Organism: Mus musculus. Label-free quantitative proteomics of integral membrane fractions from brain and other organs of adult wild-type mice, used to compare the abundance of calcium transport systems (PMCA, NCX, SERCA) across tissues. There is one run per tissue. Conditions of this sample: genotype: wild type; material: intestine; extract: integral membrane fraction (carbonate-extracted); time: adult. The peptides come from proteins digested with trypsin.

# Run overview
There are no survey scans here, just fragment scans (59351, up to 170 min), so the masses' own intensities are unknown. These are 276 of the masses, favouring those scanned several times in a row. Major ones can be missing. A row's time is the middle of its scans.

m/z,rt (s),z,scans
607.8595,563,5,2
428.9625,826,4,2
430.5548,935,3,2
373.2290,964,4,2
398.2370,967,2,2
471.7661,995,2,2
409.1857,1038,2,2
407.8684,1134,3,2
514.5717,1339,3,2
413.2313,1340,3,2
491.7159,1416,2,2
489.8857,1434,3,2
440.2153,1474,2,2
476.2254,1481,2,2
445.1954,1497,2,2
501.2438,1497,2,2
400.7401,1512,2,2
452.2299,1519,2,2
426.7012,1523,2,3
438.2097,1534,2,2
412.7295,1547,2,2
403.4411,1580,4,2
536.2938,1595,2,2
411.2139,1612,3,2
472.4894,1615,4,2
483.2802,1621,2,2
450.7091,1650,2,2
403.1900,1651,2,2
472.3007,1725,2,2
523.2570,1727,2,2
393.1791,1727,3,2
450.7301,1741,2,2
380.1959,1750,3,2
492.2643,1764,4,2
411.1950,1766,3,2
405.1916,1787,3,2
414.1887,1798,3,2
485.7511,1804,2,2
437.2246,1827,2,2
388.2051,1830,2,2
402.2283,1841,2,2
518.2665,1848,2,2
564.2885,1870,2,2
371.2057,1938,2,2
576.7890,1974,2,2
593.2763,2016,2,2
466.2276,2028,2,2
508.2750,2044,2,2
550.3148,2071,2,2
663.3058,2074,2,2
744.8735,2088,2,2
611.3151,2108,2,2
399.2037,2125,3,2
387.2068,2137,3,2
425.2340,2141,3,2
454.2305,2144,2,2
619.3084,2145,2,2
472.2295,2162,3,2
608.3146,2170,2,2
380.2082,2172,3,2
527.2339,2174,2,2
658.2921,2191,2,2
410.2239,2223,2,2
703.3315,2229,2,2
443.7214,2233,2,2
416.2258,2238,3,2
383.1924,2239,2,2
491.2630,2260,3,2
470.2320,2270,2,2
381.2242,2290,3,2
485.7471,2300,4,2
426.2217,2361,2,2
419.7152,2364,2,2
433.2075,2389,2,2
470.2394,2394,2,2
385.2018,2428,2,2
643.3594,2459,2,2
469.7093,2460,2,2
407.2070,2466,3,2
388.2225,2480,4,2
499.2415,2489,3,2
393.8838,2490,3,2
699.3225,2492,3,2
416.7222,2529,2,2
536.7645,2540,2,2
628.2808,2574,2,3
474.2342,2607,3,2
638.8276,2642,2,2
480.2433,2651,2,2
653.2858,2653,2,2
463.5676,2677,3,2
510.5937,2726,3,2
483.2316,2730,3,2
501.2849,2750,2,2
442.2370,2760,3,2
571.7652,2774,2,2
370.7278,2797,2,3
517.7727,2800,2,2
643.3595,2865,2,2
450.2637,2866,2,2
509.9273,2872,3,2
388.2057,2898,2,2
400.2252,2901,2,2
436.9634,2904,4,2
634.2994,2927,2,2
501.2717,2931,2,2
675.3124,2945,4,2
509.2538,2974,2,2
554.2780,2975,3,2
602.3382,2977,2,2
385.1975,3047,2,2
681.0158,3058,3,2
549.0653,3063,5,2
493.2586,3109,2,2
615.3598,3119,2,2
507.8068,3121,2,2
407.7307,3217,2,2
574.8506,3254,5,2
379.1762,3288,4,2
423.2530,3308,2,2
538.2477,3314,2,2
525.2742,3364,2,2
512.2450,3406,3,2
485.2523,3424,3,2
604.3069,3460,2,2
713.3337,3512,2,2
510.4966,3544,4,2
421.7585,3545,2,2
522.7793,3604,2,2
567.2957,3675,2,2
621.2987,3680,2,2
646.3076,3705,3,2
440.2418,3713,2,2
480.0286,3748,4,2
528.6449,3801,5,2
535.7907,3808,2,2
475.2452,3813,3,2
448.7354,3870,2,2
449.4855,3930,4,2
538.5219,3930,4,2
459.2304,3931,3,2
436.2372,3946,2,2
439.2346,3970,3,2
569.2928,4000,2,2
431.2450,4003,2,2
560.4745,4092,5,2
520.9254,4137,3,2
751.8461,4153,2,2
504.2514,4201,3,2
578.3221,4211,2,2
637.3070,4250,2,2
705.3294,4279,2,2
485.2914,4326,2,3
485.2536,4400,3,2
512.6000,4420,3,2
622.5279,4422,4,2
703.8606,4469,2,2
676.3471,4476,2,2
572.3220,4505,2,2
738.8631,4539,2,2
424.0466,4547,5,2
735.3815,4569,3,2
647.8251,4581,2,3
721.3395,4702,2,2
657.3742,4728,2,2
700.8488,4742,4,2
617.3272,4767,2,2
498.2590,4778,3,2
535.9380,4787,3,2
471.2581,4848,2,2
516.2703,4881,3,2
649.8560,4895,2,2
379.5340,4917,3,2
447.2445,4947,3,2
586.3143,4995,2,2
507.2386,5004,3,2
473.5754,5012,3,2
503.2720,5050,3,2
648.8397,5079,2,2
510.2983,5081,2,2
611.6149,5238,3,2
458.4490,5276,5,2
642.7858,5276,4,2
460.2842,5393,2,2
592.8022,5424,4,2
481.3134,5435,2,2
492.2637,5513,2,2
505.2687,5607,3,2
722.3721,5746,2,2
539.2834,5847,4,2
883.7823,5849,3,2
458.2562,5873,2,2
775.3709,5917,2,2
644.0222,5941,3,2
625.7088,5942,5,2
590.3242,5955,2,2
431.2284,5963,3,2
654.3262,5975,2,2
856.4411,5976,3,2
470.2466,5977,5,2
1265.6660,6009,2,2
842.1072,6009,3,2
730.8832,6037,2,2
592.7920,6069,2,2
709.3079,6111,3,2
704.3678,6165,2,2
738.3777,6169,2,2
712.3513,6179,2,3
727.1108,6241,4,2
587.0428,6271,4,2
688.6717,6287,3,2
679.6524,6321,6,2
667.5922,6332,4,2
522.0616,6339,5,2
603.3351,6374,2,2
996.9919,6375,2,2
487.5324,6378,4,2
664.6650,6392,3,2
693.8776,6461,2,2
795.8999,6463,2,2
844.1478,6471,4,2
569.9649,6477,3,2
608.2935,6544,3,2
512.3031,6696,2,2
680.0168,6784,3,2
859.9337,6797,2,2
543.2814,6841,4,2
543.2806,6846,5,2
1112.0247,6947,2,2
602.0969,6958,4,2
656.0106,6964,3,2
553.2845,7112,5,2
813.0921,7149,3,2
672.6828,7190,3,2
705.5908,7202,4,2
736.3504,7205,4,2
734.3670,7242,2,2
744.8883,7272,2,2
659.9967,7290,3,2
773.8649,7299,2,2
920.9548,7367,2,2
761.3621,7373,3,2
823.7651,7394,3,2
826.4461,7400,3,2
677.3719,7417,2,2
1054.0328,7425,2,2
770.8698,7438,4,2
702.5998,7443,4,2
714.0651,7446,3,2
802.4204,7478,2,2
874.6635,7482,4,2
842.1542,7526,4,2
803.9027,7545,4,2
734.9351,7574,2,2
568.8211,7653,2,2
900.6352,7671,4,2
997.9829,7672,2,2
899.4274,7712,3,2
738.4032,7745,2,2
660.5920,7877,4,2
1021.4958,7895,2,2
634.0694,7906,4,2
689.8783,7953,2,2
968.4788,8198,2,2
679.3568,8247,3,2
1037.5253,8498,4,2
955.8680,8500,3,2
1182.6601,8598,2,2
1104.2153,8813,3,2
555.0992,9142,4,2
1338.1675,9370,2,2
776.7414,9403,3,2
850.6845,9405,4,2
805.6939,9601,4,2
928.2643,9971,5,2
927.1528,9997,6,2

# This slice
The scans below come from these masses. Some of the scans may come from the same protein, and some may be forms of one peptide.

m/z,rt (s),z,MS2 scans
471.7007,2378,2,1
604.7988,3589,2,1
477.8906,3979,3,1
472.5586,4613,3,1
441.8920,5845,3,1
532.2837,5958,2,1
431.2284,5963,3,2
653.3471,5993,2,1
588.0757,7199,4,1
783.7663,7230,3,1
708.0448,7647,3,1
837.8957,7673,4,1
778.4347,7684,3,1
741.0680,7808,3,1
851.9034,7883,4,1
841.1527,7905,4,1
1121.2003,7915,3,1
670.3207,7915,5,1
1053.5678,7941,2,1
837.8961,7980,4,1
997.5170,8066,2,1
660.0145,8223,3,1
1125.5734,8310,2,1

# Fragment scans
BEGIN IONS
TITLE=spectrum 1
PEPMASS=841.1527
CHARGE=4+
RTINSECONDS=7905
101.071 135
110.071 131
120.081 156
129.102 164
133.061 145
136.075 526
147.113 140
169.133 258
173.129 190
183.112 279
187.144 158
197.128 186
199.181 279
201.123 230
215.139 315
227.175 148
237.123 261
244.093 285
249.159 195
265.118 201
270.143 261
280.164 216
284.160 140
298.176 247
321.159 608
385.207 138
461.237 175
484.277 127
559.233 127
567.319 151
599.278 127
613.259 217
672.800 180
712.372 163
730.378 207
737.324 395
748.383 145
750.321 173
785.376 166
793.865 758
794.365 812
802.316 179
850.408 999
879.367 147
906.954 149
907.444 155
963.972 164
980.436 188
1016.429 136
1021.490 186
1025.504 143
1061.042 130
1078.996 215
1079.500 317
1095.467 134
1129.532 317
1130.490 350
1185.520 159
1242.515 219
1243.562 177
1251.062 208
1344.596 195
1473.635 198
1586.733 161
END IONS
Explained peaks: {"101.071": "immonium Q", "110.071": "immonium H", "129.102": "y_1-18", "136.075": "immonium Y", "147.113": "y_1", "169.133": "int PV-28", "173.129": "a_2", "183.112": "b_2-18", "187.144": "int TL-28", "197.128": "int PV", "199.181": "int II-28", "201.123": "b_2", "215.139": "int TL", "227.175": "int II", "237.123": "int TY-28", "244.093": "int DQ", "265.118": "int TY", "270.143": "b_3-18", "280.164": "int PVT-18", "284.160": "int SPV", "298.176": "int PVT", "321.159": "y_2", "385.207": "b_4", "461.237": "int PVTY", "484.277": "b_5", "567.319": "b_6-18", "613.259": "y_4", "672.800": "y_10^2", "730.378": "b_7-18", "737.324": "y_11^2", "748.383": "b_7", "750.321": "y_5", "793.865": "y_12^2", "794.365": "y_12^2 13C", "850.408": "y_13^2", "879.367": "y_6", "906.954": "y_14^2", "963.972": "y_15^2", "1016.429": "y_7", "1021.490": "y_16^2", "1078.996": "y_17^2", "1079.500": "y_17^2 13C", "1129.532": "y_18^2", "1243.562": "y_9", "1251.062": "y_20^2", "1344.596": "y_10", "1473.635": "y_11", "1586.733": "y_12"}
Peptide candidates:
#1 LSSPVTYIDQTDDNIIIETLNHEHYEC(pam)K (90%)
From: Amine oxidase [flavin-containing] A (Maoa, Q64133)

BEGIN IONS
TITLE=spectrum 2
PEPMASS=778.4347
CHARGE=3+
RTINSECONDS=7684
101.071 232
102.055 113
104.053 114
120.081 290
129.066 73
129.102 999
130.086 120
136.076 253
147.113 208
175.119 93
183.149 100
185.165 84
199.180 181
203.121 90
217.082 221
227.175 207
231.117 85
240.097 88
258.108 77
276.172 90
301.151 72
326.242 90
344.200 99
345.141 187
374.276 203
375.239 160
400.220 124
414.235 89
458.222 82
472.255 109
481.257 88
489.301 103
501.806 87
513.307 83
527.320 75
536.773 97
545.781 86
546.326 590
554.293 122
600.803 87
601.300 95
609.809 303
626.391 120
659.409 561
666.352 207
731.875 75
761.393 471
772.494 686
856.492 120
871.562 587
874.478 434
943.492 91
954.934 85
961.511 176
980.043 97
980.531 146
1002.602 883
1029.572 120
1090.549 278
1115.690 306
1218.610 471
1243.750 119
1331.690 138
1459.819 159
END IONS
Explained peaks: {"101.071": "immonium Q", "102.055": "immonium E", "104.053": "immonium M", "120.081": "immonium F", "129.102": "y_1-18", "130.086": "y_1-17", "147.113": "y_1", "199.180": "int LL-28", "203.121": "int MV-28", "217.082": "int SE", "227.175": "int LL", "231.117": "int MV", "240.097": "int EQ-18", "258.108": "int EQ", "276.172": "b_2", "301.151": "int GDK", "326.242": "int VLL", "344.200": "int IMV", "345.141": "int SEQ", "374.276": "y_3", "375.239": "b_3", "400.220": "int GDKV", "414.235": "int LGDK", "458.222": "int QISE", "472.255": "b_5-17", "481.257": "b_10^2", "489.301": "y_4", "501.806": "y_9^2", "536.773": "b_11-18^2", "545.781": "b_11^2", "546.326": "y_5", "600.803": "b_12-18^2", "601.300": "b_12-17^2", "609.809": "b_12^2", "659.409": "y_6", "666.352": "b_13^2", "731.875": "b_14^2", "761.393": "b_8", "772.494": "y_7", "871.562": "y_8", "874.478": "b_9", "943.492": "b_10-18", "961.511": "b_10", "980.043": "y_19^2", "1002.602": "y_9", "1029.572": "y_20^2", "1090.549": "b_11", "1115.690": "y_10", "1218.610": "b_12", "1243.750": "y_11", "1331.690": "b_13", "1459.819": "y_13"}
Peptide candidates:
#1 KFVGGSGQISEQIMVLLGDKVK (99%)
From: Amine oxidase [flavin-containing] A (Maoa, Q64133)

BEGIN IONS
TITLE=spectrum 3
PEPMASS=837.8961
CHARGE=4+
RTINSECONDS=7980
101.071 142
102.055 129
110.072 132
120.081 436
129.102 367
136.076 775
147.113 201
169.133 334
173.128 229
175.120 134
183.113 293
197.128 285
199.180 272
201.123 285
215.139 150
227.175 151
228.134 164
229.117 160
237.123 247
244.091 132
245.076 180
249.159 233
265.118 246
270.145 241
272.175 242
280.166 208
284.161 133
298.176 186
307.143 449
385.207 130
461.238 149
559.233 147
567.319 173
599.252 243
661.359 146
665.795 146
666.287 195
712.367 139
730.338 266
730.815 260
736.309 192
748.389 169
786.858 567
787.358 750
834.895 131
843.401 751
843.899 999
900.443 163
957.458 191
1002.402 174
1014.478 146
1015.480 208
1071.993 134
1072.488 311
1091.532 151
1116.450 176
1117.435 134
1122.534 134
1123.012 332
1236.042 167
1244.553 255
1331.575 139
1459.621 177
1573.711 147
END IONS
Against scan 1, the neutral mass is about 13.03 Da lighter. Recurring here: scan 1's b_2, b_4, b_7 and y_1. Moved by the same mass, divided by the ion's charge: scan 1's y_10 to 1331.575, y_10^2 to 666.287, y_11^2 to 730.815, y_12 to 1573.711, y_12^2 to 787.358.
Explained peaks: {"101.071": "immonium Q", "102.055": "immonium E", "110.072": "immonium H", "129.102": "y_1-18", "136.076": "immonium Y", "147.113": "y_1", "169.133": "int PV-28", "173.128": "a_2", "183.113": "b_2-18", "197.128": "int PV", "199.180": "int II-28", "201.123": "b_2", "215.139": "int TL", "227.175": "int II", "228.134": "int NI", "229.117": "int ID", "237.123": "int TY-28", "244.091": "int DQ", "265.118": "int TY", "270.145": "b_3-18", "280.166": "int PVT-18", "284.161": "int SPV", "298.176": "int PVT", "307.143": "y_2", "385.207": "b_4", "461.238": "int PVTY", "559.233": "y_8^2", "567.319": "b_6-18", "599.252": "y_4", "666.287": "y_10^2", "730.815": "y_11^2", "736.309": "y_5", "748.389": "b_7", "787.358": "y_12^2", "834.895": "y_13-18^2", "843.899": "y_13^2", "900.443": "y_14^2", "957.458": "y_15^2", "1002.402": "y_7", "1072.488": "y_17^2", "1117.435": "y_8", "1123.012": "y_18^2", "1236.042": "y_20-17^2", "1244.553": "y_20^2", "1331.575": "y_10", "1573.711": "y_12"}
Peptide candidates:
#1 LSSPVTYIDQTDDNIIIETLN(deam)HEHYEC(cam)K (95%)
From: Amine oxidase [flavin-containing] A (Maoa, Q64133)

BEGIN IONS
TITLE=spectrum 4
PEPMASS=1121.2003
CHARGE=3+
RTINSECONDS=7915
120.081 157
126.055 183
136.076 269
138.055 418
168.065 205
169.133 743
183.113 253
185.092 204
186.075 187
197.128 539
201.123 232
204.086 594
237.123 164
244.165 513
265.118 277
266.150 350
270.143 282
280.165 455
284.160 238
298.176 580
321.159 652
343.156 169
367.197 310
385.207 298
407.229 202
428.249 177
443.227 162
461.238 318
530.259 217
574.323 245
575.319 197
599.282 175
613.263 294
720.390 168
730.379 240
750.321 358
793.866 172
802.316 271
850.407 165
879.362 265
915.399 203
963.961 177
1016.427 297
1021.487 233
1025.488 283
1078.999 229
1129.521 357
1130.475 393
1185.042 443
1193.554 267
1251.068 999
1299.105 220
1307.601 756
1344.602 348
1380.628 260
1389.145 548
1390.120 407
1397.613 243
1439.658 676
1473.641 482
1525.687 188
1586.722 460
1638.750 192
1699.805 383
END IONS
The same neutral mass as scan 1, in a different charge state and at about the same time. The peaks in common include that scan's y_12, y_12^2, y_13^2, y_15^2, y_16^2, y_17^2, y_18^2 and y_20^2.
Explained peaks: {"136.076": "immonium Y", "169.133": "int PV-28", "183.113": "b_2-18", "185.092": "int SP", "197.128": "int PV", "201.123": "b_2", "237.123": "int TY-28", "265.118": "int TY", "266.150": "int SPV-18", "270.143": "b_3-18", "280.165": "int PVT-18", "284.160": "int SPV", "298.176": "int PVT", "321.159": "y_2", "367.197": "b_4-18", "385.207": "b_4", "461.238": "int PVTY", "574.323": "int PVTYI", "613.263": "y_4", "730.379": "b_7-18", "750.321": "y_5", "793.866": "y_12^2", "850.407": "y_13^2", "879.362": "y_6", "963.961": "y_15^2", "1016.427": "y_7", "1021.487": "y_16^2", "1025.488": "y_25^3", "1078.999": "y_17^2", "1129.521": "y_18^2", "1130.475": "y_8", "1185.042": "y_19-17^2", "1193.554": "y_19^2", "1251.068": "y_20^2", "1299.105": "y_21-17^2", "1307.601": "y_21^2", "1344.602": "y_10", "1380.628": "y_22-17^2", "1389.145": "y_22^2", "1439.658": "y_23^2", "1473.641": "y_11", "1586.722": "y_12", "1699.805": "y_13"}
Peptide candidates:
#1 LSSPVTYIDQTDDNIIIETLNHEHYEC(pam)K (75%)
From: Amine oxidase [flavin-containing] A (Maoa, Q64133), if the peptide is right

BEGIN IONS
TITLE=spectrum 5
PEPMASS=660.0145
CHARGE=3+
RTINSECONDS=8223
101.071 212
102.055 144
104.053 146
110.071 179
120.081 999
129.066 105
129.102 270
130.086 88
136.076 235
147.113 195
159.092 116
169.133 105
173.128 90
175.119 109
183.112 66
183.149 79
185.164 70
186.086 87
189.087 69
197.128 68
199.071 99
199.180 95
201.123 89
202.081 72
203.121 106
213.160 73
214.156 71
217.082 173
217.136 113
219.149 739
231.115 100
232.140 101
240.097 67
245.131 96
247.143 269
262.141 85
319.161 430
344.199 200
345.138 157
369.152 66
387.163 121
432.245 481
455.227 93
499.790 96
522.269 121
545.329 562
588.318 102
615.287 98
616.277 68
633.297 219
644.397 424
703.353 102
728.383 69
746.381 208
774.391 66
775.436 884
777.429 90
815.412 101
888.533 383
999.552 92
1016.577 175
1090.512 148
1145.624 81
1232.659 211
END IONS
Explained peaks: {"101.071": "immonium Q", "102.055": "immonium E", "104.053": "immonium M", "120.081": "immonium F", "129.102": "y_1-18", "130.086": "y_1-17", "147.113": "y_1", "173.128": "int IS-28", "183.112": "int IS-18", "185.164": "int VL-28", "186.086": "int GQ", "189.087": "int SE-28", "199.071": "int SE-18", "201.123": "int IS", "202.081": "int GGS", "203.121": "int MV-28", "213.160": "int VL", "217.082": "int SE", "217.136": "int IM-28", "219.149": "a_2", "231.115": "int MV", "245.131": "int IM", "247.143": "b_2", "262.141": "y_2", "319.161": "y_3", "344.199": "int IMV", "345.138": "int SEQ", "432.245": "y_4", "499.790": "y_9-18^2", "545.329": "y_5", "615.287": "b_7-18", "616.277": "b_7-17", "633.297": "b_7", "644.397": "y_6", "746.381": "b_8", "775.436": "y_7", "815.412": "b_9-18", "888.533": "y_8", "999.552": "y_9-17", "1016.577": "y_9", "1090.512": "b_11", "1145.624": "y_10", "1232.659": "y_11"}
Peptide candidates:
#1 FVGGSGQISEQIMVLLGDK (99%)
From: Amine oxidase [flavin-containing] A (Maoa, Q64133)

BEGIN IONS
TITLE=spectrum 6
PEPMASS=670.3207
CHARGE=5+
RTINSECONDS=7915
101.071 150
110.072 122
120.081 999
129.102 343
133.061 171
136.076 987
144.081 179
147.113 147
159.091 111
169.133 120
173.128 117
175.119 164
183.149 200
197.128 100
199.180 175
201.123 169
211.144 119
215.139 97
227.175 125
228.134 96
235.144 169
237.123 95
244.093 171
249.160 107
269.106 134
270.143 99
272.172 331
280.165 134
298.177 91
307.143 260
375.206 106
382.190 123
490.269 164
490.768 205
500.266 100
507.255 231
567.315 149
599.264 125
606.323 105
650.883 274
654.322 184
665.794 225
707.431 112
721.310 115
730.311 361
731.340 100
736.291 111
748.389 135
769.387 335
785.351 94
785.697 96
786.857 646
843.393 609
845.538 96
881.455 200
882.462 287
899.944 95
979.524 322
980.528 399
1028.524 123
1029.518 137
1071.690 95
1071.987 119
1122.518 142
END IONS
Relative to scan 3, this peptide measures about 0.99 Da lighter. Recurring here: that scan's b_2, b_7, y_1 and y_2. Moved by the same mass, divided by the ion's charge: scan 3's y_10^2 to 665.794, y_11^2 to 730.311, y_12^2 to 786.857, y_13^2 to 843.393, y_14^2 to 899.944.
Explained peaks: {"101.071": "immonium Q", "110.072": "immonium H", "129.102": "y_1-18", "136.076": "immonium Y", "147.113": "y_1", "173.128": "a_2", "201.123": "b_2", "270.143": "b_3-18", "280.165": "int PVT-18", "298.177": "int PVT", "307.143": "y_2", "567.315": "b_6-18", "665.794": "y_10^2", "721.310": "y_11-18^2", "730.311": "y_11^2", "748.389": "b_7", "786.857": "y_12^2", "843.393": "y_13^2", "899.944": "y_14^2", "1071.987": "y_17^2", "1122.518": "y_18^2"}
Peptide candidates:
#1 LSSPVTYIDQTDDNIIIETLNHEHYEC(cam)K (90%)
From: Amine oxidase [flavin-containing] A (Maoa, Q64133)

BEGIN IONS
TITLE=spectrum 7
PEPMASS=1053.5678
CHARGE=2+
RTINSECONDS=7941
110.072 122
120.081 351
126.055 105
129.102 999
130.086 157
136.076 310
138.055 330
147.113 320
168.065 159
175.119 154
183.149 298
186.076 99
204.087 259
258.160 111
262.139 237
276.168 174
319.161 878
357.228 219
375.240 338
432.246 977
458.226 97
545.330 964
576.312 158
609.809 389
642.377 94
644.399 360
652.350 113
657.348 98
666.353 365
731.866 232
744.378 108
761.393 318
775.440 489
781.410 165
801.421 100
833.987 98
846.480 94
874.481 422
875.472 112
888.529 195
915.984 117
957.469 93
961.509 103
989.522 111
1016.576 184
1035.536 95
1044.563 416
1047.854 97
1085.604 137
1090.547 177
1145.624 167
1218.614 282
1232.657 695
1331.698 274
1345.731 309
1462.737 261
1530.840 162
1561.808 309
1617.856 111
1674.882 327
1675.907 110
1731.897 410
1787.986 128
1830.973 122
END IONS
Relative to scan 5, this peptide measures about 128.10 Da heavier. The peaks in common include that scan's y_4, y_5, y_6, y_7, y_8, y_9, y_10 and y_11. Moved by the same mass: that scan's b_2 to 375.240 (b_3 here), b_7 to 761.393 (b_8 here), b_8 to 874.481 (b_9 here), b_11 to 1218.614 (b_12 here).
Explained peaks: {"120.081": "immonium F", "129.102": "y_1-18", "130.086": "y_1-17", "147.113": "y_1", "258.160": "b_2-18", "262.139": "y_2", "276.168": "b_2", "319.161": "y_3", "357.228": "b_3-18", "375.240": "b_3", "432.246": "y_4", "458.226": "int QISE", "545.330": "y_5", "576.312": "b_6", "609.809": "b_12^2", "644.399": "y_6", "657.348": "b_13-18^2", "666.353": "b_13^2", "731.866": "b_14^2", "761.393": "b_8", "775.440": "y_7", "781.410": "b_15^2", "846.480": "a_9", "874.481": "b_9", "888.529": "y_8", "915.984": "y_18^2", "961.509": "b_10", "989.522": "y_19^2", "1016.576": "y_9", "1044.563": "parent-18^2", "1090.547": "b_11", "1145.624": "y_10", "1218.614": "b_12", "1232.657": "y_11", "1331.698": "b_13", "1345.731": "y_12", "1462.737": "b_14", "1561.808": "b_15", "1617.856": "y_15", "1674.882": "b_16", "1731.897": "y_17", "1787.986": "b_17", "1830.973": "y_18"}
Peptide candidates:
#1 KFVGGSGQISEQIMVLLGDK (99%)
From: Amine oxidase [flavin-containing] A (Maoa, Q64133)

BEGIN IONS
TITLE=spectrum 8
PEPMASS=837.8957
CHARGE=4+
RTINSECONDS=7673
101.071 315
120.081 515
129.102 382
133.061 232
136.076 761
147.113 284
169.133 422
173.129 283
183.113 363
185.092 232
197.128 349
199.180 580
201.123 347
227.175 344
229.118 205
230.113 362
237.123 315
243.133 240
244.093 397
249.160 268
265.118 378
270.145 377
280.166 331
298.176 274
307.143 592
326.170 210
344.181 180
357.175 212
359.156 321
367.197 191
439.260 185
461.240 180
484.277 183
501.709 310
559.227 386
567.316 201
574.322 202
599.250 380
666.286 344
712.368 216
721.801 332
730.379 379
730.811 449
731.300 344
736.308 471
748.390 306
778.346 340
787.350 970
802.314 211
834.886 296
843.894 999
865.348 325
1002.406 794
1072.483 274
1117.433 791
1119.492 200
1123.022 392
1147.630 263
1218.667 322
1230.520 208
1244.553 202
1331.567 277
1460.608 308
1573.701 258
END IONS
The same precursor as scan 3, but 5 min earlier. The peaks in common include that scan's y_10, y_10^2, y_11^2, y_12, y_12^2, y_13^2, y_17^2 and y_20^2.
Explained peaks: {"101.071": "immonium Q", "129.102": "y_1-18", "136.076": "immonium Y", "147.113": "y_1", "169.133": "int PV-28", "173.129": "a_2", "183.113": "b_2-18", "185.092": "int SP", "197.128": "int PV", "199.180": "int II-28", "201.123": "b_2", "227.175": "int II", "229.118": "int ID", "230.113": "int QT", "237.123": "int TY-28", "243.133": "int IE", "244.093": "int DQ", "265.118": "int TY", "270.145": "b_3-18", "280.166": "int PVT-18", "298.176": "int PVT", "307.143": "y_2", "326.170": "int IET-18", "344.181": "int IET", "357.175": "int IDQ", "367.197": "b_4-18", "461.240": "int PVTY", "484.277": "b_5", "501.709": "y_7^2", "559.227": "y_8^2", "567.316": "b_6-18", "574.322": "int PVTYI", "599.250": "y_4", "666.286": "y_10^2", "721.801": "y_11-18^2", "730.379": "b_7-18", "730.811": "y_11^2", "736.308": "y_5", "748.390": "b_7", "778.346": "y_12-18^2", "787.350": "y_12^2", "834.886": "y_13-18^2", "843.894": "y_13^2", "865.348": "y_6", "1002.406": "y_7", "1072.483": "y_17^2", "1117.433": "y_8", "1230.520": "y_9", "1244.553": "y_20^2", "1331.567": "y_10", "1460.608": "y_11", "1573.701": "y_12"}
Peptide candidates:
#1 LSSPVTYIDQTDDNIIIETLN(deam)HEHYEC(cam)K (99%)
From: Amine oxidase [flavin-containing] A (Maoa, Q64133)

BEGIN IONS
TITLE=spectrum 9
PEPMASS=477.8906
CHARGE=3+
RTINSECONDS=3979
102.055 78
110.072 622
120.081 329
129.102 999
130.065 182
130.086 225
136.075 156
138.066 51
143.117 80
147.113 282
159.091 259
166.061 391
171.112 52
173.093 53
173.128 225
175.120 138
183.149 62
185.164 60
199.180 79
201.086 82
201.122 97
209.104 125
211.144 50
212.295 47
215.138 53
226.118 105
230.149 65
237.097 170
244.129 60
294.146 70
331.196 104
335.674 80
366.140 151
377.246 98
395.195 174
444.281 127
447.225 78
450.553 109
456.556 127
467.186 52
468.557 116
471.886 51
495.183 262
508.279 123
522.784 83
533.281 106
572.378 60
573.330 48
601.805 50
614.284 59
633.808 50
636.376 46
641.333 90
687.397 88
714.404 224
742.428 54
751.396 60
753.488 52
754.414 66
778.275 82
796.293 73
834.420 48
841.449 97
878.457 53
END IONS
Explained peaks: {"102.055": "immonium E", "110.072": "immonium H", "129.102": "y_1-18", "130.086": "y_1-17", "138.066": "a_1", "147.113": "y_1", "159.091": "immonium W", "166.061": "b_1", "209.104": "a_2", "230.149": "y_2-64", "237.097": "b_2", "294.146": "y_2", "331.196": "y_3-64", "366.140": "b_3", "395.195": "y_3", "444.281": "y_4-64", "456.556": "parent-64^3", "467.186": "a_4", "471.886": "parent-18^3", "495.183": "b_4", "508.279": "y_4", "572.378": "y_5-64", "601.805": "y_10-64^2", "633.808": "y_10^2", "636.376": "y_5", "751.396": "y_6", "778.275": "b_6-18", "796.293": "b_6"}
Peptide candidates:
#1 (fo)-HAEEWDKITM(ox)K (85%)
From: Amine oxidase [flavin-containing] A (Maoa, Q64133)

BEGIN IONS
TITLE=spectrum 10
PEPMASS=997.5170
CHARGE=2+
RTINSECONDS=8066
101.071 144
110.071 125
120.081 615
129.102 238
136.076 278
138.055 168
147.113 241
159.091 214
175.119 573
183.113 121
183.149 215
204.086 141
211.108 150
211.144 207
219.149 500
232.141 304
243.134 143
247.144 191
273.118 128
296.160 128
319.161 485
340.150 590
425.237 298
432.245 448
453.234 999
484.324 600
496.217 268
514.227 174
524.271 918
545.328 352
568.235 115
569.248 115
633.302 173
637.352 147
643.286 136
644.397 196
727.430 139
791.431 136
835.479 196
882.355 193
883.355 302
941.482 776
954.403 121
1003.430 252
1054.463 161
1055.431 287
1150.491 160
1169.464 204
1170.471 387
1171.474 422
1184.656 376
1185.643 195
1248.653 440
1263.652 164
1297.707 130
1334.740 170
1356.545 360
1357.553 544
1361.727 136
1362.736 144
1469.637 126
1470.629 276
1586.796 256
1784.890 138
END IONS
Against scan 5, this peptide measures about 16.00 Da heavier. The peaks in common include that scan's b_2, b_7, y_1, y_3, y_4, y_5 and y_6. Shifted by that mass: scan 5's y_7 to 791.431, y_11 to 1248.653.
Explained peaks: {"101.071": "immonium Q", "120.081": "immonium F", "129.102": "y_1-18", "147.113": "y_1", "219.149": "a_2", "247.144": "b_2", "273.118": "int SGQ", "319.161": "y_3", "432.245": "y_4", "545.328": "y_5", "633.302": "b_7", "644.397": "y_6", "727.430": "y_7-64", "791.431": "y_7", "1184.656": "y_11-64", "1248.653": "y_11", "1361.727": "y_12", "1362.736": "y_12 13C"}
Peptide candidates:
#1 FVGGSGQISEQIM(ox)VLLGDK (99%)
From: Amine oxidase [flavin-containing] A (Maoa, Q64133)

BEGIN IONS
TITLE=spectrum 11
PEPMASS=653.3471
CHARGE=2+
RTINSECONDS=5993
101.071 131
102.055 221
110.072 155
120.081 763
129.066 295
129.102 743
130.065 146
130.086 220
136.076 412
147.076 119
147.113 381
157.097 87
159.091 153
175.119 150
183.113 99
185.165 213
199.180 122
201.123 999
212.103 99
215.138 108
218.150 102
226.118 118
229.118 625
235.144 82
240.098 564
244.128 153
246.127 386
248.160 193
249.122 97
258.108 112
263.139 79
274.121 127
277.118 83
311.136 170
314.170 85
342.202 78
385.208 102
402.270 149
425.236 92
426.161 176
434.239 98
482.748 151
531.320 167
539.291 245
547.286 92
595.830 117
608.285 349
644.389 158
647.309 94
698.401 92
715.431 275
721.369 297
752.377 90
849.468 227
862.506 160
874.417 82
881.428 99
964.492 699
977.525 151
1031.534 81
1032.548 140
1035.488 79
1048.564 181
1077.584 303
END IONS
Explained peaks: {"129.102": "y_1-18", "130.086": "y_1-17", "147.113": "y_1", "159.091": "immonium W", "201.123": "a_2", "229.118": "b_2", "248.160": "y_2", "342.202": "b_3", "425.236": "y_6^2", "434.239": "y_3", "482.748": "y_7^2", "539.291": "y_8^2", "595.830": "y_9^2", "608.285": "y_4", "698.401": "b_6", "721.369": "y_5", "849.468": "y_6", "964.492": "y_7", "1077.584": "y_8"}
Peptide candidates:
#1 DLIDKIC(pam)WTK (90%)
From: Amine oxidase [flavin-containing] A (Maoa, Q64133)

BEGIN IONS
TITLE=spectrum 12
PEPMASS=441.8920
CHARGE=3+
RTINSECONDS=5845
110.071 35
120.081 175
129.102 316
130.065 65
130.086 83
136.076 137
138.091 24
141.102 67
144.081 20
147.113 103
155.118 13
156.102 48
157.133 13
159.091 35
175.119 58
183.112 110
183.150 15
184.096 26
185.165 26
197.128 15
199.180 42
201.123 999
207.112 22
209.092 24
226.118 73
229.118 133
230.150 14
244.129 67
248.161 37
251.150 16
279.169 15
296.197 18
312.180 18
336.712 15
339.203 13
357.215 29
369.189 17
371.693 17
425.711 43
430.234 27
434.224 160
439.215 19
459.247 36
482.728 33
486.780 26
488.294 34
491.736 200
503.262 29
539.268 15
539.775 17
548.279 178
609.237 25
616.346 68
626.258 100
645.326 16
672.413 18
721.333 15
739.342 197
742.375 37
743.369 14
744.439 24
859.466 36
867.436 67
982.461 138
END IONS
Compared with scan 11, this peptide measures about 17.97 Da heavier. Shared peaks include that scan's b_2, y_1 and y_2. Moved by the same mass, divided by the ion's charge: scan 11's y_4 to 626.258, y_5 to 739.342, y_6 to 867.436, y_6^2 to 434.224, y_7 to 982.461.
Explained peaks: {"129.102": "y_1-18", "130.086": "y_1-17", "147.113": "y_1", "159.091": "immonium W", "201.123": "a_2", "229.118": "b_2", "230.150": "y_2-18", "244.129": "int DK", "248.161": "y_2", "357.215": "int IDK", "425.711": "y_6-17^2", "434.224": "y_6^2", "439.215": "b_4-18", "482.728": "y_7-18^2", "491.736": "y_7^2", "539.268": "y_8-18^2", "539.775": "y_8-18^2 13C", "548.279": "y_8^2", "609.237": "y_4-17", "626.258": "y_4", "721.333": "y_5-18", "739.342": "y_5", "867.436": "y_6", "982.461": "y_7"}
Peptide candidates:
#1 DLIDKIC(cam)W(diox)TK (90%)
From: Amine oxidase [flavin-containing] A (Maoa, Q64133)

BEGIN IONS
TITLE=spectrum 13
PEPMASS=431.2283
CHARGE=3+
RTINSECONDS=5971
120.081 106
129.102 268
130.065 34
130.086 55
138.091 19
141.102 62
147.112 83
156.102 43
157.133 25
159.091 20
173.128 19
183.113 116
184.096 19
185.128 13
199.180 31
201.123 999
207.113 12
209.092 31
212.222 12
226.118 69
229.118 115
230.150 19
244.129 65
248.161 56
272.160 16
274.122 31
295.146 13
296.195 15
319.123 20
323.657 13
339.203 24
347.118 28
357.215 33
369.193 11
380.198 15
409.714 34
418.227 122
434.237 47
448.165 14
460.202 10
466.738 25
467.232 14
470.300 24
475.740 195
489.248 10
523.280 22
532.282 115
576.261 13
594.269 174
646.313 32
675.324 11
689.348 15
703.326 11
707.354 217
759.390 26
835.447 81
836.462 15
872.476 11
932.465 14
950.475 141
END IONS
Against scan 11, this peptide measures about 14.02 Da lighter. Shared peaks include that scan's b_2, y_1, y_2 and y_3. Shifted by that mass, divided by the ion's charge: that scan's y_4 to 594.269, y_5 to 707.354, y_6 to 835.447, y_6^2 to 418.227, y_7 to 950.475.
Explained peaks: {"129.102": "y_1-18", "130.086": "y_1-17", "147.112": "y_1", "159.091": "immonium W", "201.123": "a_2", "229.118": "b_2", "230.150": "y_2-18", "244.129": "int DK", "248.161": "y_2", "274.122": "int IC(cam)", "319.123": "int C(cam)W-28", "347.118": "int C(cam)W", "357.215": "int IDK", "409.714": "y_6-17^2", "418.227": "y_6^2", "434.237": "y_3", "448.165": "int C(cam)WT", "460.202": "int IC(cam)W", "466.738": "y_7-18^2", "467.232": "y_7-17^2", "475.740": "y_7^2", "523.280": "y_8-18^2", "532.282": "y_8^2", "576.261": "y_4-18", "594.269": "y_4", "689.348": "y_5-18", "707.354": "y_5", "835.447": "y_6", "932.465": "y_7-18", "950.475": "y_7"}
Peptide candidates:
#1 DLIDKIC(cam)WTK (99%)
From: Amine oxidase [flavin-containing] A (Maoa, Q64133)

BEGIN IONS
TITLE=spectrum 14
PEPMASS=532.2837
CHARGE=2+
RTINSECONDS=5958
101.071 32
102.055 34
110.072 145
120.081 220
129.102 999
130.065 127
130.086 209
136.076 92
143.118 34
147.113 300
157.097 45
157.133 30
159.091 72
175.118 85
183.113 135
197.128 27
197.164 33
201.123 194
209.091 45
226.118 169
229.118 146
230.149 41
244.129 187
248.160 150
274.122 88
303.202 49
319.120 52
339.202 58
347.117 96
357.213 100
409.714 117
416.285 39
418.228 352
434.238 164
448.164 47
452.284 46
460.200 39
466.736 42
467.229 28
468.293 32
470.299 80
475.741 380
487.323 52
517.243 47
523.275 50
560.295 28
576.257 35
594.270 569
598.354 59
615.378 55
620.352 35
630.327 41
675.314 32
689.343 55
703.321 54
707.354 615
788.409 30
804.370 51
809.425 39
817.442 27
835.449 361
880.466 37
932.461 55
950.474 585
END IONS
Explained peaks: {"129.102": "y_1-18", "130.086": "y_1-17", "147.113": "y_1", "159.091": "immonium W", "201.123": "a_2", "229.118": "b_2", "230.149": "y_2-18", "244.129": "int DK", "248.160": "y_2", "274.122": "int IC(cam)", "319.120": "int C(cam)W-28", "339.202": "b_3-18", "347.117": "int C(cam)W", "357.213": "b_3", "409.714": "y_6-17^2", "418.228": "y_6^2", "434.238": "y_3", "448.164": "int C(cam)WT", "452.284": "b_4-18", "460.200": "int IC(cam)W", "466.736": "y_7-18^2", "467.229": "y_7-17^2", "470.299": "b_4", "475.741": "y_7^2", "517.243": "int DKIC(cam)", "523.275": "parent-18^2", "576.257": "y_4-18", "594.270": "y_4", "630.327": "b_5", "689.343": "y_5-18", "707.354": "y_5", "817.442": "y_6-18", "835.449": "y_6", "932.461": "y_7-18", "950.474": "y_7"}
Peptide candidates:
#1 IDKIC(cam)WTK (50%)
#2 LDKIC(cam)WTK (50%)
The sequence fits with Ile and with Leu.
From: Amine oxidase [flavin-containing] A (Maoa, Q64133) (or a close relative)

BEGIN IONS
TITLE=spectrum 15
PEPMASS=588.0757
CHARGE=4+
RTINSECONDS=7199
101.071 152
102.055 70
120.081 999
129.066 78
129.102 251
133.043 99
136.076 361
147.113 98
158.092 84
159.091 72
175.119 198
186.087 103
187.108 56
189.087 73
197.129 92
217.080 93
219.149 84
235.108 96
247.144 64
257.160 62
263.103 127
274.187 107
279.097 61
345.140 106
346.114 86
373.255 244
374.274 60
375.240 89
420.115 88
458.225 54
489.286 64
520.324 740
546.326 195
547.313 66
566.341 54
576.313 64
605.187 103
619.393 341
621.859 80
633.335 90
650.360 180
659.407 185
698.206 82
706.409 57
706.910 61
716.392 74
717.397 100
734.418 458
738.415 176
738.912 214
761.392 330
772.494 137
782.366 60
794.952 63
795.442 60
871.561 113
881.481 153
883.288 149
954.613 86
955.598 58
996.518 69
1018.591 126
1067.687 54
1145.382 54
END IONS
Relative to scan 2, this peptide measures about 15.99 Da heavier. The peaks in common include scan 2's b_3, b_8, y_1, y_3, y_5, y_6, y_7 and y_8. Moved by the same mass: that scan's y_9 to 1018.591.
Explained peaks: {"101.071": "immonium Q", "102.055": "immonium E", "120.081": "immonium F", "129.102": "y_1-18", "147.113": "y_1", "345.140": "int SEQ", "374.274": "y_3", "375.240": "b_3", "458.225": "int QISE", "489.286": "b_5", "546.326": "y_5", "566.341": "y_10^2", "576.313": "b_6", "621.859": "y_11-17^2", "633.335": "b_7", "659.407": "y_6", "706.409": "y_13-64^2", "706.910": "y_13-64^2 13C", "738.415": "y_13^2", "738.912": "y_13^2 13C", "761.392": "b_8", "772.494": "y_7", "794.952": "y_14^2", "871.561": "y_8", "1018.591": "y_9", "1067.687": "y_10-64"}
Peptide candidates:
#1 KFVGGSGQISEQIM(ox)VLLGDKVK (99%)
From: Amine oxidase [flavin-containing] A (Maoa, Q64133)
Another precursor seems to contribute: NAC(cam)GSDYDFDVFVVR (3+, m/z 588.60): y_1 175.119, b_2 186.087, y_2 274.187, y_3 373.255, y_4 520.324, y_5 619.393, y_6 734.418, b_8 883.288, y_8 996.518, b_10 1145.382

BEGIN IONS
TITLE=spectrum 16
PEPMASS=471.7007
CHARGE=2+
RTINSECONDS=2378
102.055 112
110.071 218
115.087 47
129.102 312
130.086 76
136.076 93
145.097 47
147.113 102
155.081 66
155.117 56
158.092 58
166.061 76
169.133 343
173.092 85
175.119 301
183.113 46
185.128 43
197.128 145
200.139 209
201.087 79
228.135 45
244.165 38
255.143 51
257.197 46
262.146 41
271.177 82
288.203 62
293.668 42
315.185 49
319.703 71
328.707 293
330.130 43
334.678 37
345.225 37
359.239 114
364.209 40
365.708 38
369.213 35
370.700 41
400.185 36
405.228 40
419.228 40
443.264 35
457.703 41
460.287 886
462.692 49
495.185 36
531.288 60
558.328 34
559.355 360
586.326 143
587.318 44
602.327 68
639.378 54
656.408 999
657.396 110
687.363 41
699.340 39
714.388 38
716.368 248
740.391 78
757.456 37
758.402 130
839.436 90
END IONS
Explained peaks: no ion series assigned
Peptide candidates: unidentified

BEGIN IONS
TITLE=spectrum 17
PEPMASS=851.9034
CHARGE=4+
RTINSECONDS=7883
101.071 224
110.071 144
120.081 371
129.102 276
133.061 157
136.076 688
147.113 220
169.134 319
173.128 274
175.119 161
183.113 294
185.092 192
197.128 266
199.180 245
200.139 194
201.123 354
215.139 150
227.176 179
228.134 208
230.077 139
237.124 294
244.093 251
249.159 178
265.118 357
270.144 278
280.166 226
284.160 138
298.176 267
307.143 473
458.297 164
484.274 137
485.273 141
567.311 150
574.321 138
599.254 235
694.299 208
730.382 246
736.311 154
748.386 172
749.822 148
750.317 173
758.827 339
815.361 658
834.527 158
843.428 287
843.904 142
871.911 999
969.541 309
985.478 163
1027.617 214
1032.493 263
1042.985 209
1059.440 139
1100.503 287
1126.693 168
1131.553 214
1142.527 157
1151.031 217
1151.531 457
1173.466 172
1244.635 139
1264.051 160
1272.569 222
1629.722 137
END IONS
Against scan 6, this peptide measures about 57.02 Da heavier. Shared peaks include scan 6's b_2, b_7, y_1 and y_2. Moved by the same mass, divided by the ion's charge: that scan's y_10^2 to 694.299, y_11^2 to 758.827, y_12^2 to 815.361, y_13^2 to 871.911, y_17^2 to 1100.503.
Explained peaks: {"101.071": "immonium Q", "110.071": "immonium H", "129.102": "y_1-18", "136.076": "immonium Y", "147.113": "y_1", "169.134": "int PV-28", "173.128": "a_2", "183.113": "b_2-18", "185.092": "int SP", "197.128": "int PV", "199.180": "int II-28", "200.139": "int NI-28", "201.123": "b_2", "215.139": "int TL", "227.176": "int II", "228.134": "int NI", "230.077": "int DN", "237.124": "int TY-28", "244.093": "int DQ", "265.118": "int TY", "270.144": "b_3-18", "280.166": "int PVT-18", "284.160": "int SPV", "298.176": "int PVT", "307.143": "y_2", "484.274": "b_5", "567.311": "b_6-18", "574.321": "int PVTYI", "599.254": "y_4", "694.299": "y_10^2", "730.382": "b_7-18", "736.311": "y_5", "748.386": "b_7", "749.822": "y_11-18^2", "750.317": "y_11-17^2", "758.827": "y_11^2", "815.361": "y_12^2", "871.911": "y_13^2", "985.478": "y_15^2", "1042.985": "y_16^2", "1059.440": "y_7", "1100.503": "y_17^2", "1142.527": "y_18-17^2", "1151.031": "y_18^2", "1151.531": "y_18^2 13C", "1173.466": "y_8", "1264.051": "y_20-17^2", "1272.569": "y_20^2", "1629.722": "y_12"}
Peptide candidates:
#1 LSSPVTYIDQTDDNIIIETLNH(cam)EHYEC(cam)K (60%)
#2 LSSPVTYIDQTDDNIIIETLNHE(cam)HYEC(cam)K (5%)
#3 LSSPVTYIDQTDDNIIIETLNHEH(cam)YEC(cam)K (5%)
Too few site-determining ions to place the modification firmly.
From: Amine oxidase [flavin-containing] A (Maoa, Q64133), if the peptide is right

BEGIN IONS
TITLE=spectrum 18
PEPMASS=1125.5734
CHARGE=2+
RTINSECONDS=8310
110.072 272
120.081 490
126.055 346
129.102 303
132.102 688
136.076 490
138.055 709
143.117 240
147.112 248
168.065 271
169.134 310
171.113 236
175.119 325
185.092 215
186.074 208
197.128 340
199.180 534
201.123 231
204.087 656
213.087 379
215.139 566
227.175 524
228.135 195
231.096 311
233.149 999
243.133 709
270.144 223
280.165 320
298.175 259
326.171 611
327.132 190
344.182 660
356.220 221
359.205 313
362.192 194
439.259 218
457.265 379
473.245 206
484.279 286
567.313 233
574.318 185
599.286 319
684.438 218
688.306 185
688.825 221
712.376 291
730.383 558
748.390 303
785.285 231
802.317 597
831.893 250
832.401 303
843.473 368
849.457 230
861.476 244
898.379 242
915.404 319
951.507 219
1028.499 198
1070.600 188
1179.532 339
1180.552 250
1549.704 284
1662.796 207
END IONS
Relative to scan 8, this peptide measures about 1098.42 Da lighter. Recurring here: that scan's b_2, b_5 and b_7. Shifted by that mass: that scan's y_9 to 132.102 (y_1 here), y_10 to 233.149 (y_2 here), y_11 to 362.192 (y_3 here).
Explained peaks: {"132.102": "y_1", "136.076": "immonium Y", "201.123": "b_2", "215.139": "y_2-18", "233.149": "y_2", "270.144": "b_3-18", "280.165": "int PVT-18", "298.175": "int PVT", "344.182": "y_3-18", "356.220": "int IIE", "362.192": "y_3", "457.265": "y_4-18", "484.279": "b_5", "567.313": "b_6-18", "730.383": "b_7-18", "748.390": "b_7", "843.473": "b_8-18", "861.476": "b_8", "1549.704": "b_14", "1662.796": "b_15"}
Peptide candidates:
#1 LSSPVTYIDQTDDNIIIETL (90%)
From: Amine oxidase [flavin-containing] A (Maoa, Q64133)

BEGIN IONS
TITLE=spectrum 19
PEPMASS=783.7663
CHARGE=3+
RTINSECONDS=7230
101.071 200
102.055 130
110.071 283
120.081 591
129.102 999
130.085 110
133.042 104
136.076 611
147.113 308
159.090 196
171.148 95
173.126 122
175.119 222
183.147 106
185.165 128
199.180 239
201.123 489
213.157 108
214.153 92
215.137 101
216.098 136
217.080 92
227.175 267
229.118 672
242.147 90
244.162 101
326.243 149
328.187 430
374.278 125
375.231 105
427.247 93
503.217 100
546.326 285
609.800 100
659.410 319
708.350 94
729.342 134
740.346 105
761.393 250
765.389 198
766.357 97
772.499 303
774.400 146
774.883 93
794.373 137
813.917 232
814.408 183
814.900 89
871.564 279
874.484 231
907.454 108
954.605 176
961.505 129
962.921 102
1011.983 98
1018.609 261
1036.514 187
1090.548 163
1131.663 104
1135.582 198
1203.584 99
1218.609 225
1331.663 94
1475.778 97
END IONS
The same neutral mass as scan 15, at another charge. Recurring here: scan 15's b_8, y_1, y_3, y_5, y_6, y_7, y_8 and y_9.
Explained peaks: {"101.071": "immonium Q", "102.055": "immonium E", "120.081": "immonium F", "129.102": "y_1-18", "130.085": "y_1-17", "147.113": "y_1", "326.243": "int VLL", "374.278": "y_3", "546.326": "y_5", "609.800": "b_12^2", "659.410": "y_6", "761.393": "b_8", "772.499": "y_7", "871.564": "y_8", "874.484": "b_9", "961.505": "b_10", "1018.609": "y_9", "1090.548": "b_11", "1131.663": "y_10", "1218.609": "b_12"}
Peptide candidates:
#1 KFVGGSGQISEQIM(ox)VLLGDKVK (99%)
From: Amine oxidase [flavin-containing] A (Maoa, Q64133)

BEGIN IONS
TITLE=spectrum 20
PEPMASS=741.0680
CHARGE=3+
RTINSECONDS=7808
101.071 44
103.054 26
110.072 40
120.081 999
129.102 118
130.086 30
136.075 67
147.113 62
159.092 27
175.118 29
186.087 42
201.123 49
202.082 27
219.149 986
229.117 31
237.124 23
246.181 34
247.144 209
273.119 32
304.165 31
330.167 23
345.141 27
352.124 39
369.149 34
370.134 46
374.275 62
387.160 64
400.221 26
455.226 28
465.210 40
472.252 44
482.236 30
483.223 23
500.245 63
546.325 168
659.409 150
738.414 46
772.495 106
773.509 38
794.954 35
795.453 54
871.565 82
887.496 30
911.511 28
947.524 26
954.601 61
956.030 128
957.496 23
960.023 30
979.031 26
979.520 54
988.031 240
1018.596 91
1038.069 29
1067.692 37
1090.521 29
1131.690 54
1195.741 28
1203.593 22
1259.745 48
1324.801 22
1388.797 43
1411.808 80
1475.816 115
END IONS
Compared with scan 15, this peptide measures about 128.09 Da lighter. Recurring here: that scan's y_3, y_5, y_6, y_7, y_8, y_9, y_13^2 and y_14^2. Shifted by that mass: that scan's b_3 to 247.144 (b_2 here).
Explained peaks: {"101.071": "immonium Q", "120.081": "immonium F", "129.102": "y_1-18", "130.086": "y_1-17", "147.113": "y_1", "186.087": "int GQ", "201.123": "int IS", "202.082": "int GGS", "219.149": "a_2", "246.181": "y_2", "247.144": "b_2", "273.119": "int SGQ", "304.165": "b_3", "330.167": "int ISE", "345.141": "int SEQ", "374.275": "y_3", "400.221": "int GDKV", "546.325": "y_5", "659.409": "y_6", "738.414": "y_13^2", "772.495": "y_7", "794.954": "y_14^2", "795.453": "y_14^2 13C", "871.565": "y_8", "887.496": "y_16^2", "954.601": "y_9-64", "956.030": "y_19-64^2", "979.031": "y_19-18^2", "979.520": "b_19-18^2", "988.031": "y_19^2", "1018.596": "y_9", "1090.521": "b_11", "1131.690": "y_10", "1195.741": "y_11-64", "1203.593": "b_12", "1259.745": "y_11", "1388.797": "y_12", "1411.808": "y_13-64", "1475.816": "y_13"}
Peptide candidates:
#1 FVGGSGQISEQIM(ox)VLLGDKVK (99%)
From: Amine oxidase [flavin-containing] A (Maoa, Q64133)

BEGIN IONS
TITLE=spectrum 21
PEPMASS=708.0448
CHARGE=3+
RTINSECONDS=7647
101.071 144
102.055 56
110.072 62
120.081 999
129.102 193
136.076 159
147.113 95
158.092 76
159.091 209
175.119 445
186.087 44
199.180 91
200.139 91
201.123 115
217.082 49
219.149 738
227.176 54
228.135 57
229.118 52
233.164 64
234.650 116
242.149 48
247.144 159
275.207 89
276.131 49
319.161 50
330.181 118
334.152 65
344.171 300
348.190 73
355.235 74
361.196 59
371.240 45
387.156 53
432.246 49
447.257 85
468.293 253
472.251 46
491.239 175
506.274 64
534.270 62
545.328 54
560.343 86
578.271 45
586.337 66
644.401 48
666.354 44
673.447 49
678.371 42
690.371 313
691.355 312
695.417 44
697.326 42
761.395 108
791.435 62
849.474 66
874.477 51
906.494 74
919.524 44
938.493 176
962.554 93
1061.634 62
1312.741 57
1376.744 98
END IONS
Explained peaks: no ion series assigned
Peptide candidates: no peptide assigned

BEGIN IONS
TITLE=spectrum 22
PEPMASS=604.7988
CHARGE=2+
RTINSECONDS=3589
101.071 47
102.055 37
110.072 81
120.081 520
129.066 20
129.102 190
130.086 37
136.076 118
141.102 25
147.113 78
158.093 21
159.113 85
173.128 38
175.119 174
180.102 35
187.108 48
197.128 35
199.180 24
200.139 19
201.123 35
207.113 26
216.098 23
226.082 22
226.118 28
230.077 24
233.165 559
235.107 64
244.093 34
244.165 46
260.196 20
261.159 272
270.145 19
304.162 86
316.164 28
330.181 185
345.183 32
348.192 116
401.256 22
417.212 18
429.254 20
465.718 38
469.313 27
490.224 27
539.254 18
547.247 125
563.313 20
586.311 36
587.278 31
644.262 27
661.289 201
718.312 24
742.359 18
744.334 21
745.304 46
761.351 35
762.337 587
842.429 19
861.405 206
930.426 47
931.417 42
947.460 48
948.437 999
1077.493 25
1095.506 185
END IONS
Explained peaks: {"102.055": "immonium E", "120.081": "immonium F", "158.093": "y_1-17", "159.113": "int SV-28", "173.128": "int VT-28", "175.119": "y_1", "187.108": "int SV", "201.123": "int VT", "207.113": "int FS-28", "216.098": "int TN", "233.165": "a_2", "235.107": "int FS", "244.093": "int GGQ(deam)", "261.159": "b_2", "304.162": "y_2", "330.181": "b_3-18", "348.192": "b_3", "429.254": "b_4-18", "465.718": "y_9-18^2", "490.224": "y_4", "539.254": "y_10-18^2", "547.247": "y_5", "644.262": "y_6-17", "661.289": "y_6", "745.304": "y_7-17", "762.337": "y_7", "861.405": "y_8", "930.426": "y_9-18", "931.417": "y_9-17", "948.437": "y_9", "1077.493": "y_10-18", "1095.506": "y_10"}
Peptide candidates:
#1 IFSVTNGGQ(deam)ER (98%)
From: Amine oxidase [flavin-containing] A (Maoa, Q64133)

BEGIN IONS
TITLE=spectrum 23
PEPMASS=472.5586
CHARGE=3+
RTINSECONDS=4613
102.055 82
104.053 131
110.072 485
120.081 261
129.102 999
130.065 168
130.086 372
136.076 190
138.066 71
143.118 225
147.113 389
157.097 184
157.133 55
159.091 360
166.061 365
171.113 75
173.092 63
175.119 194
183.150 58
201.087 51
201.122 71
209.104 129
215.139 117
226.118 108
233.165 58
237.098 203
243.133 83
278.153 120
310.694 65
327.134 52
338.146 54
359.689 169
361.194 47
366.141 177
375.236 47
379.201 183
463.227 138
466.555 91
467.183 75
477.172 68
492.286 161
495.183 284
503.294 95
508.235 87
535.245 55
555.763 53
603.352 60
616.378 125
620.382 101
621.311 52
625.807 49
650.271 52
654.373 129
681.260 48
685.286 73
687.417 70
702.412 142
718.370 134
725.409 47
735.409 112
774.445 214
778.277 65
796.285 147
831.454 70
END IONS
Against scan 9, this peptide measures about 16.00 Da lighter. Shared peaks include scan 9's b_1, b_2, b_3, b_4, b_6 and y_1. Shifted by that mass: scan 9's y_2 to 278.153, y_3 to 379.201, y_4 to 492.286, y_5 to 620.382, y_6 to 735.409.
Explained peaks: {"102.055": "immonium E", "104.053": "immonium M", "110.072": "immonium H", "129.102": "y_1-18", "130.086": "y_1-17", "138.066": "a_1", "147.113": "y_1", "159.091": "immonium W", "166.061": "b_1", "173.092": "int AE-28", "201.087": "int AE", "209.104": "a_2", "215.139": "int IT", "237.098": "b_2", "278.153": "y_2", "310.694": "y_5^2", "338.146": "a_3", "359.689": "y_6-17^2", "361.194": "y_3-18", "366.141": "b_3", "379.201": "y_3", "466.555": "parent-18^3", "477.172": "b_4-18", "492.286": "y_4", "495.183": "b_4", "603.352": "y_5-17", "620.382": "y_5", "625.807": "y_10^2", "681.260": "b_5", "735.409": "y_6", "778.277": "b_6-18", "796.285": "b_6"}
Peptide candidates:
#1 (fo)-HAEEWDKITMK (85%)
From: Amine oxidase [flavin-containing] A (Maoa, Q64133)

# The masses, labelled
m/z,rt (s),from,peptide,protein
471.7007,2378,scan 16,unlabelled,-
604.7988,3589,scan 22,IFSVTNGGQ(deam)ER,Maoa
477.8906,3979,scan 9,(fo)-HAEEWDKITM(ox)K,Maoa
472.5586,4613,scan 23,(fo)-HAEEWDKITMK,Maoa
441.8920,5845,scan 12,DLIDKIC(cam)W(diox)TK,Maoa
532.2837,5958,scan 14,IDKIC(cam)WTK (I or L uncertain),Maoa (or a close relative)
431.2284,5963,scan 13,DLIDKIC(cam)WTK,Maoa
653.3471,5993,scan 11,DLIDKIC(pam)WTK,Maoa
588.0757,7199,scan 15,KFVGGSGQISEQIM(ox)VLLGDKVK,Maoa
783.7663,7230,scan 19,KFVGGSGQISEQIM(ox)VLLGDKVK,Maoa
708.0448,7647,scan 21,unlabelled,-
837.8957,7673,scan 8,LSSPVTYIDQTDDNIIIETLN(deam)HEHYEC(cam)K,Maoa
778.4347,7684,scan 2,KFVGGSGQISEQIMVLLGDKVK,Maoa
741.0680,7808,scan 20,FVGGSGQISEQIM(ox)VLLGDKVK,Maoa
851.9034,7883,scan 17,LSSPVTYIDQTDDNIIIETLNH(cam)EHYEC(cam)K (uncertain),"Maoa, if the peptide is right"
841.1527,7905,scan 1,LSSPVTYIDQTDDNIIIETLNHEHYEC(pam)K,Maoa
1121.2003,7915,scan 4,LSSPVTYIDQTDDNIIIETLNHEHYEC(pam)K (uncertain),"Maoa, if the peptide is right"
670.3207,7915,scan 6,LSSPVTYIDQTDDNIIIETLNHEHYEC(cam)K,Maoa
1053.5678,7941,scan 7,KFVGGSGQISEQIMVLLGDK,Maoa
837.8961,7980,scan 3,LSSPVTYIDQTDDNIIIETLN(deam)HEHYEC(cam)K,Maoa
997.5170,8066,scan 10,FVGGSGQISEQIM(ox)VLLGDK,Maoa
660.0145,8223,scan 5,FVGGSGQISEQIMVLLGDK,Maoa
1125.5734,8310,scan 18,LSSPVTYIDQTDDNIIIETL,Maoa

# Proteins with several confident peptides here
- Scans 1, 2, 3, 5, 6, 7, 8, 9, 10, 11, 12, 13, 14, 15, 18, 19, 20, 22 and 23: 10 peptides of Amine oxidase [flavin-containing] A (Maoa, Q64133). These scans cover residues 148-168 and 207-267 of its 526 residues. 1 of the peptides could also come from a close relative. Scans 4 and 17 may belong here too.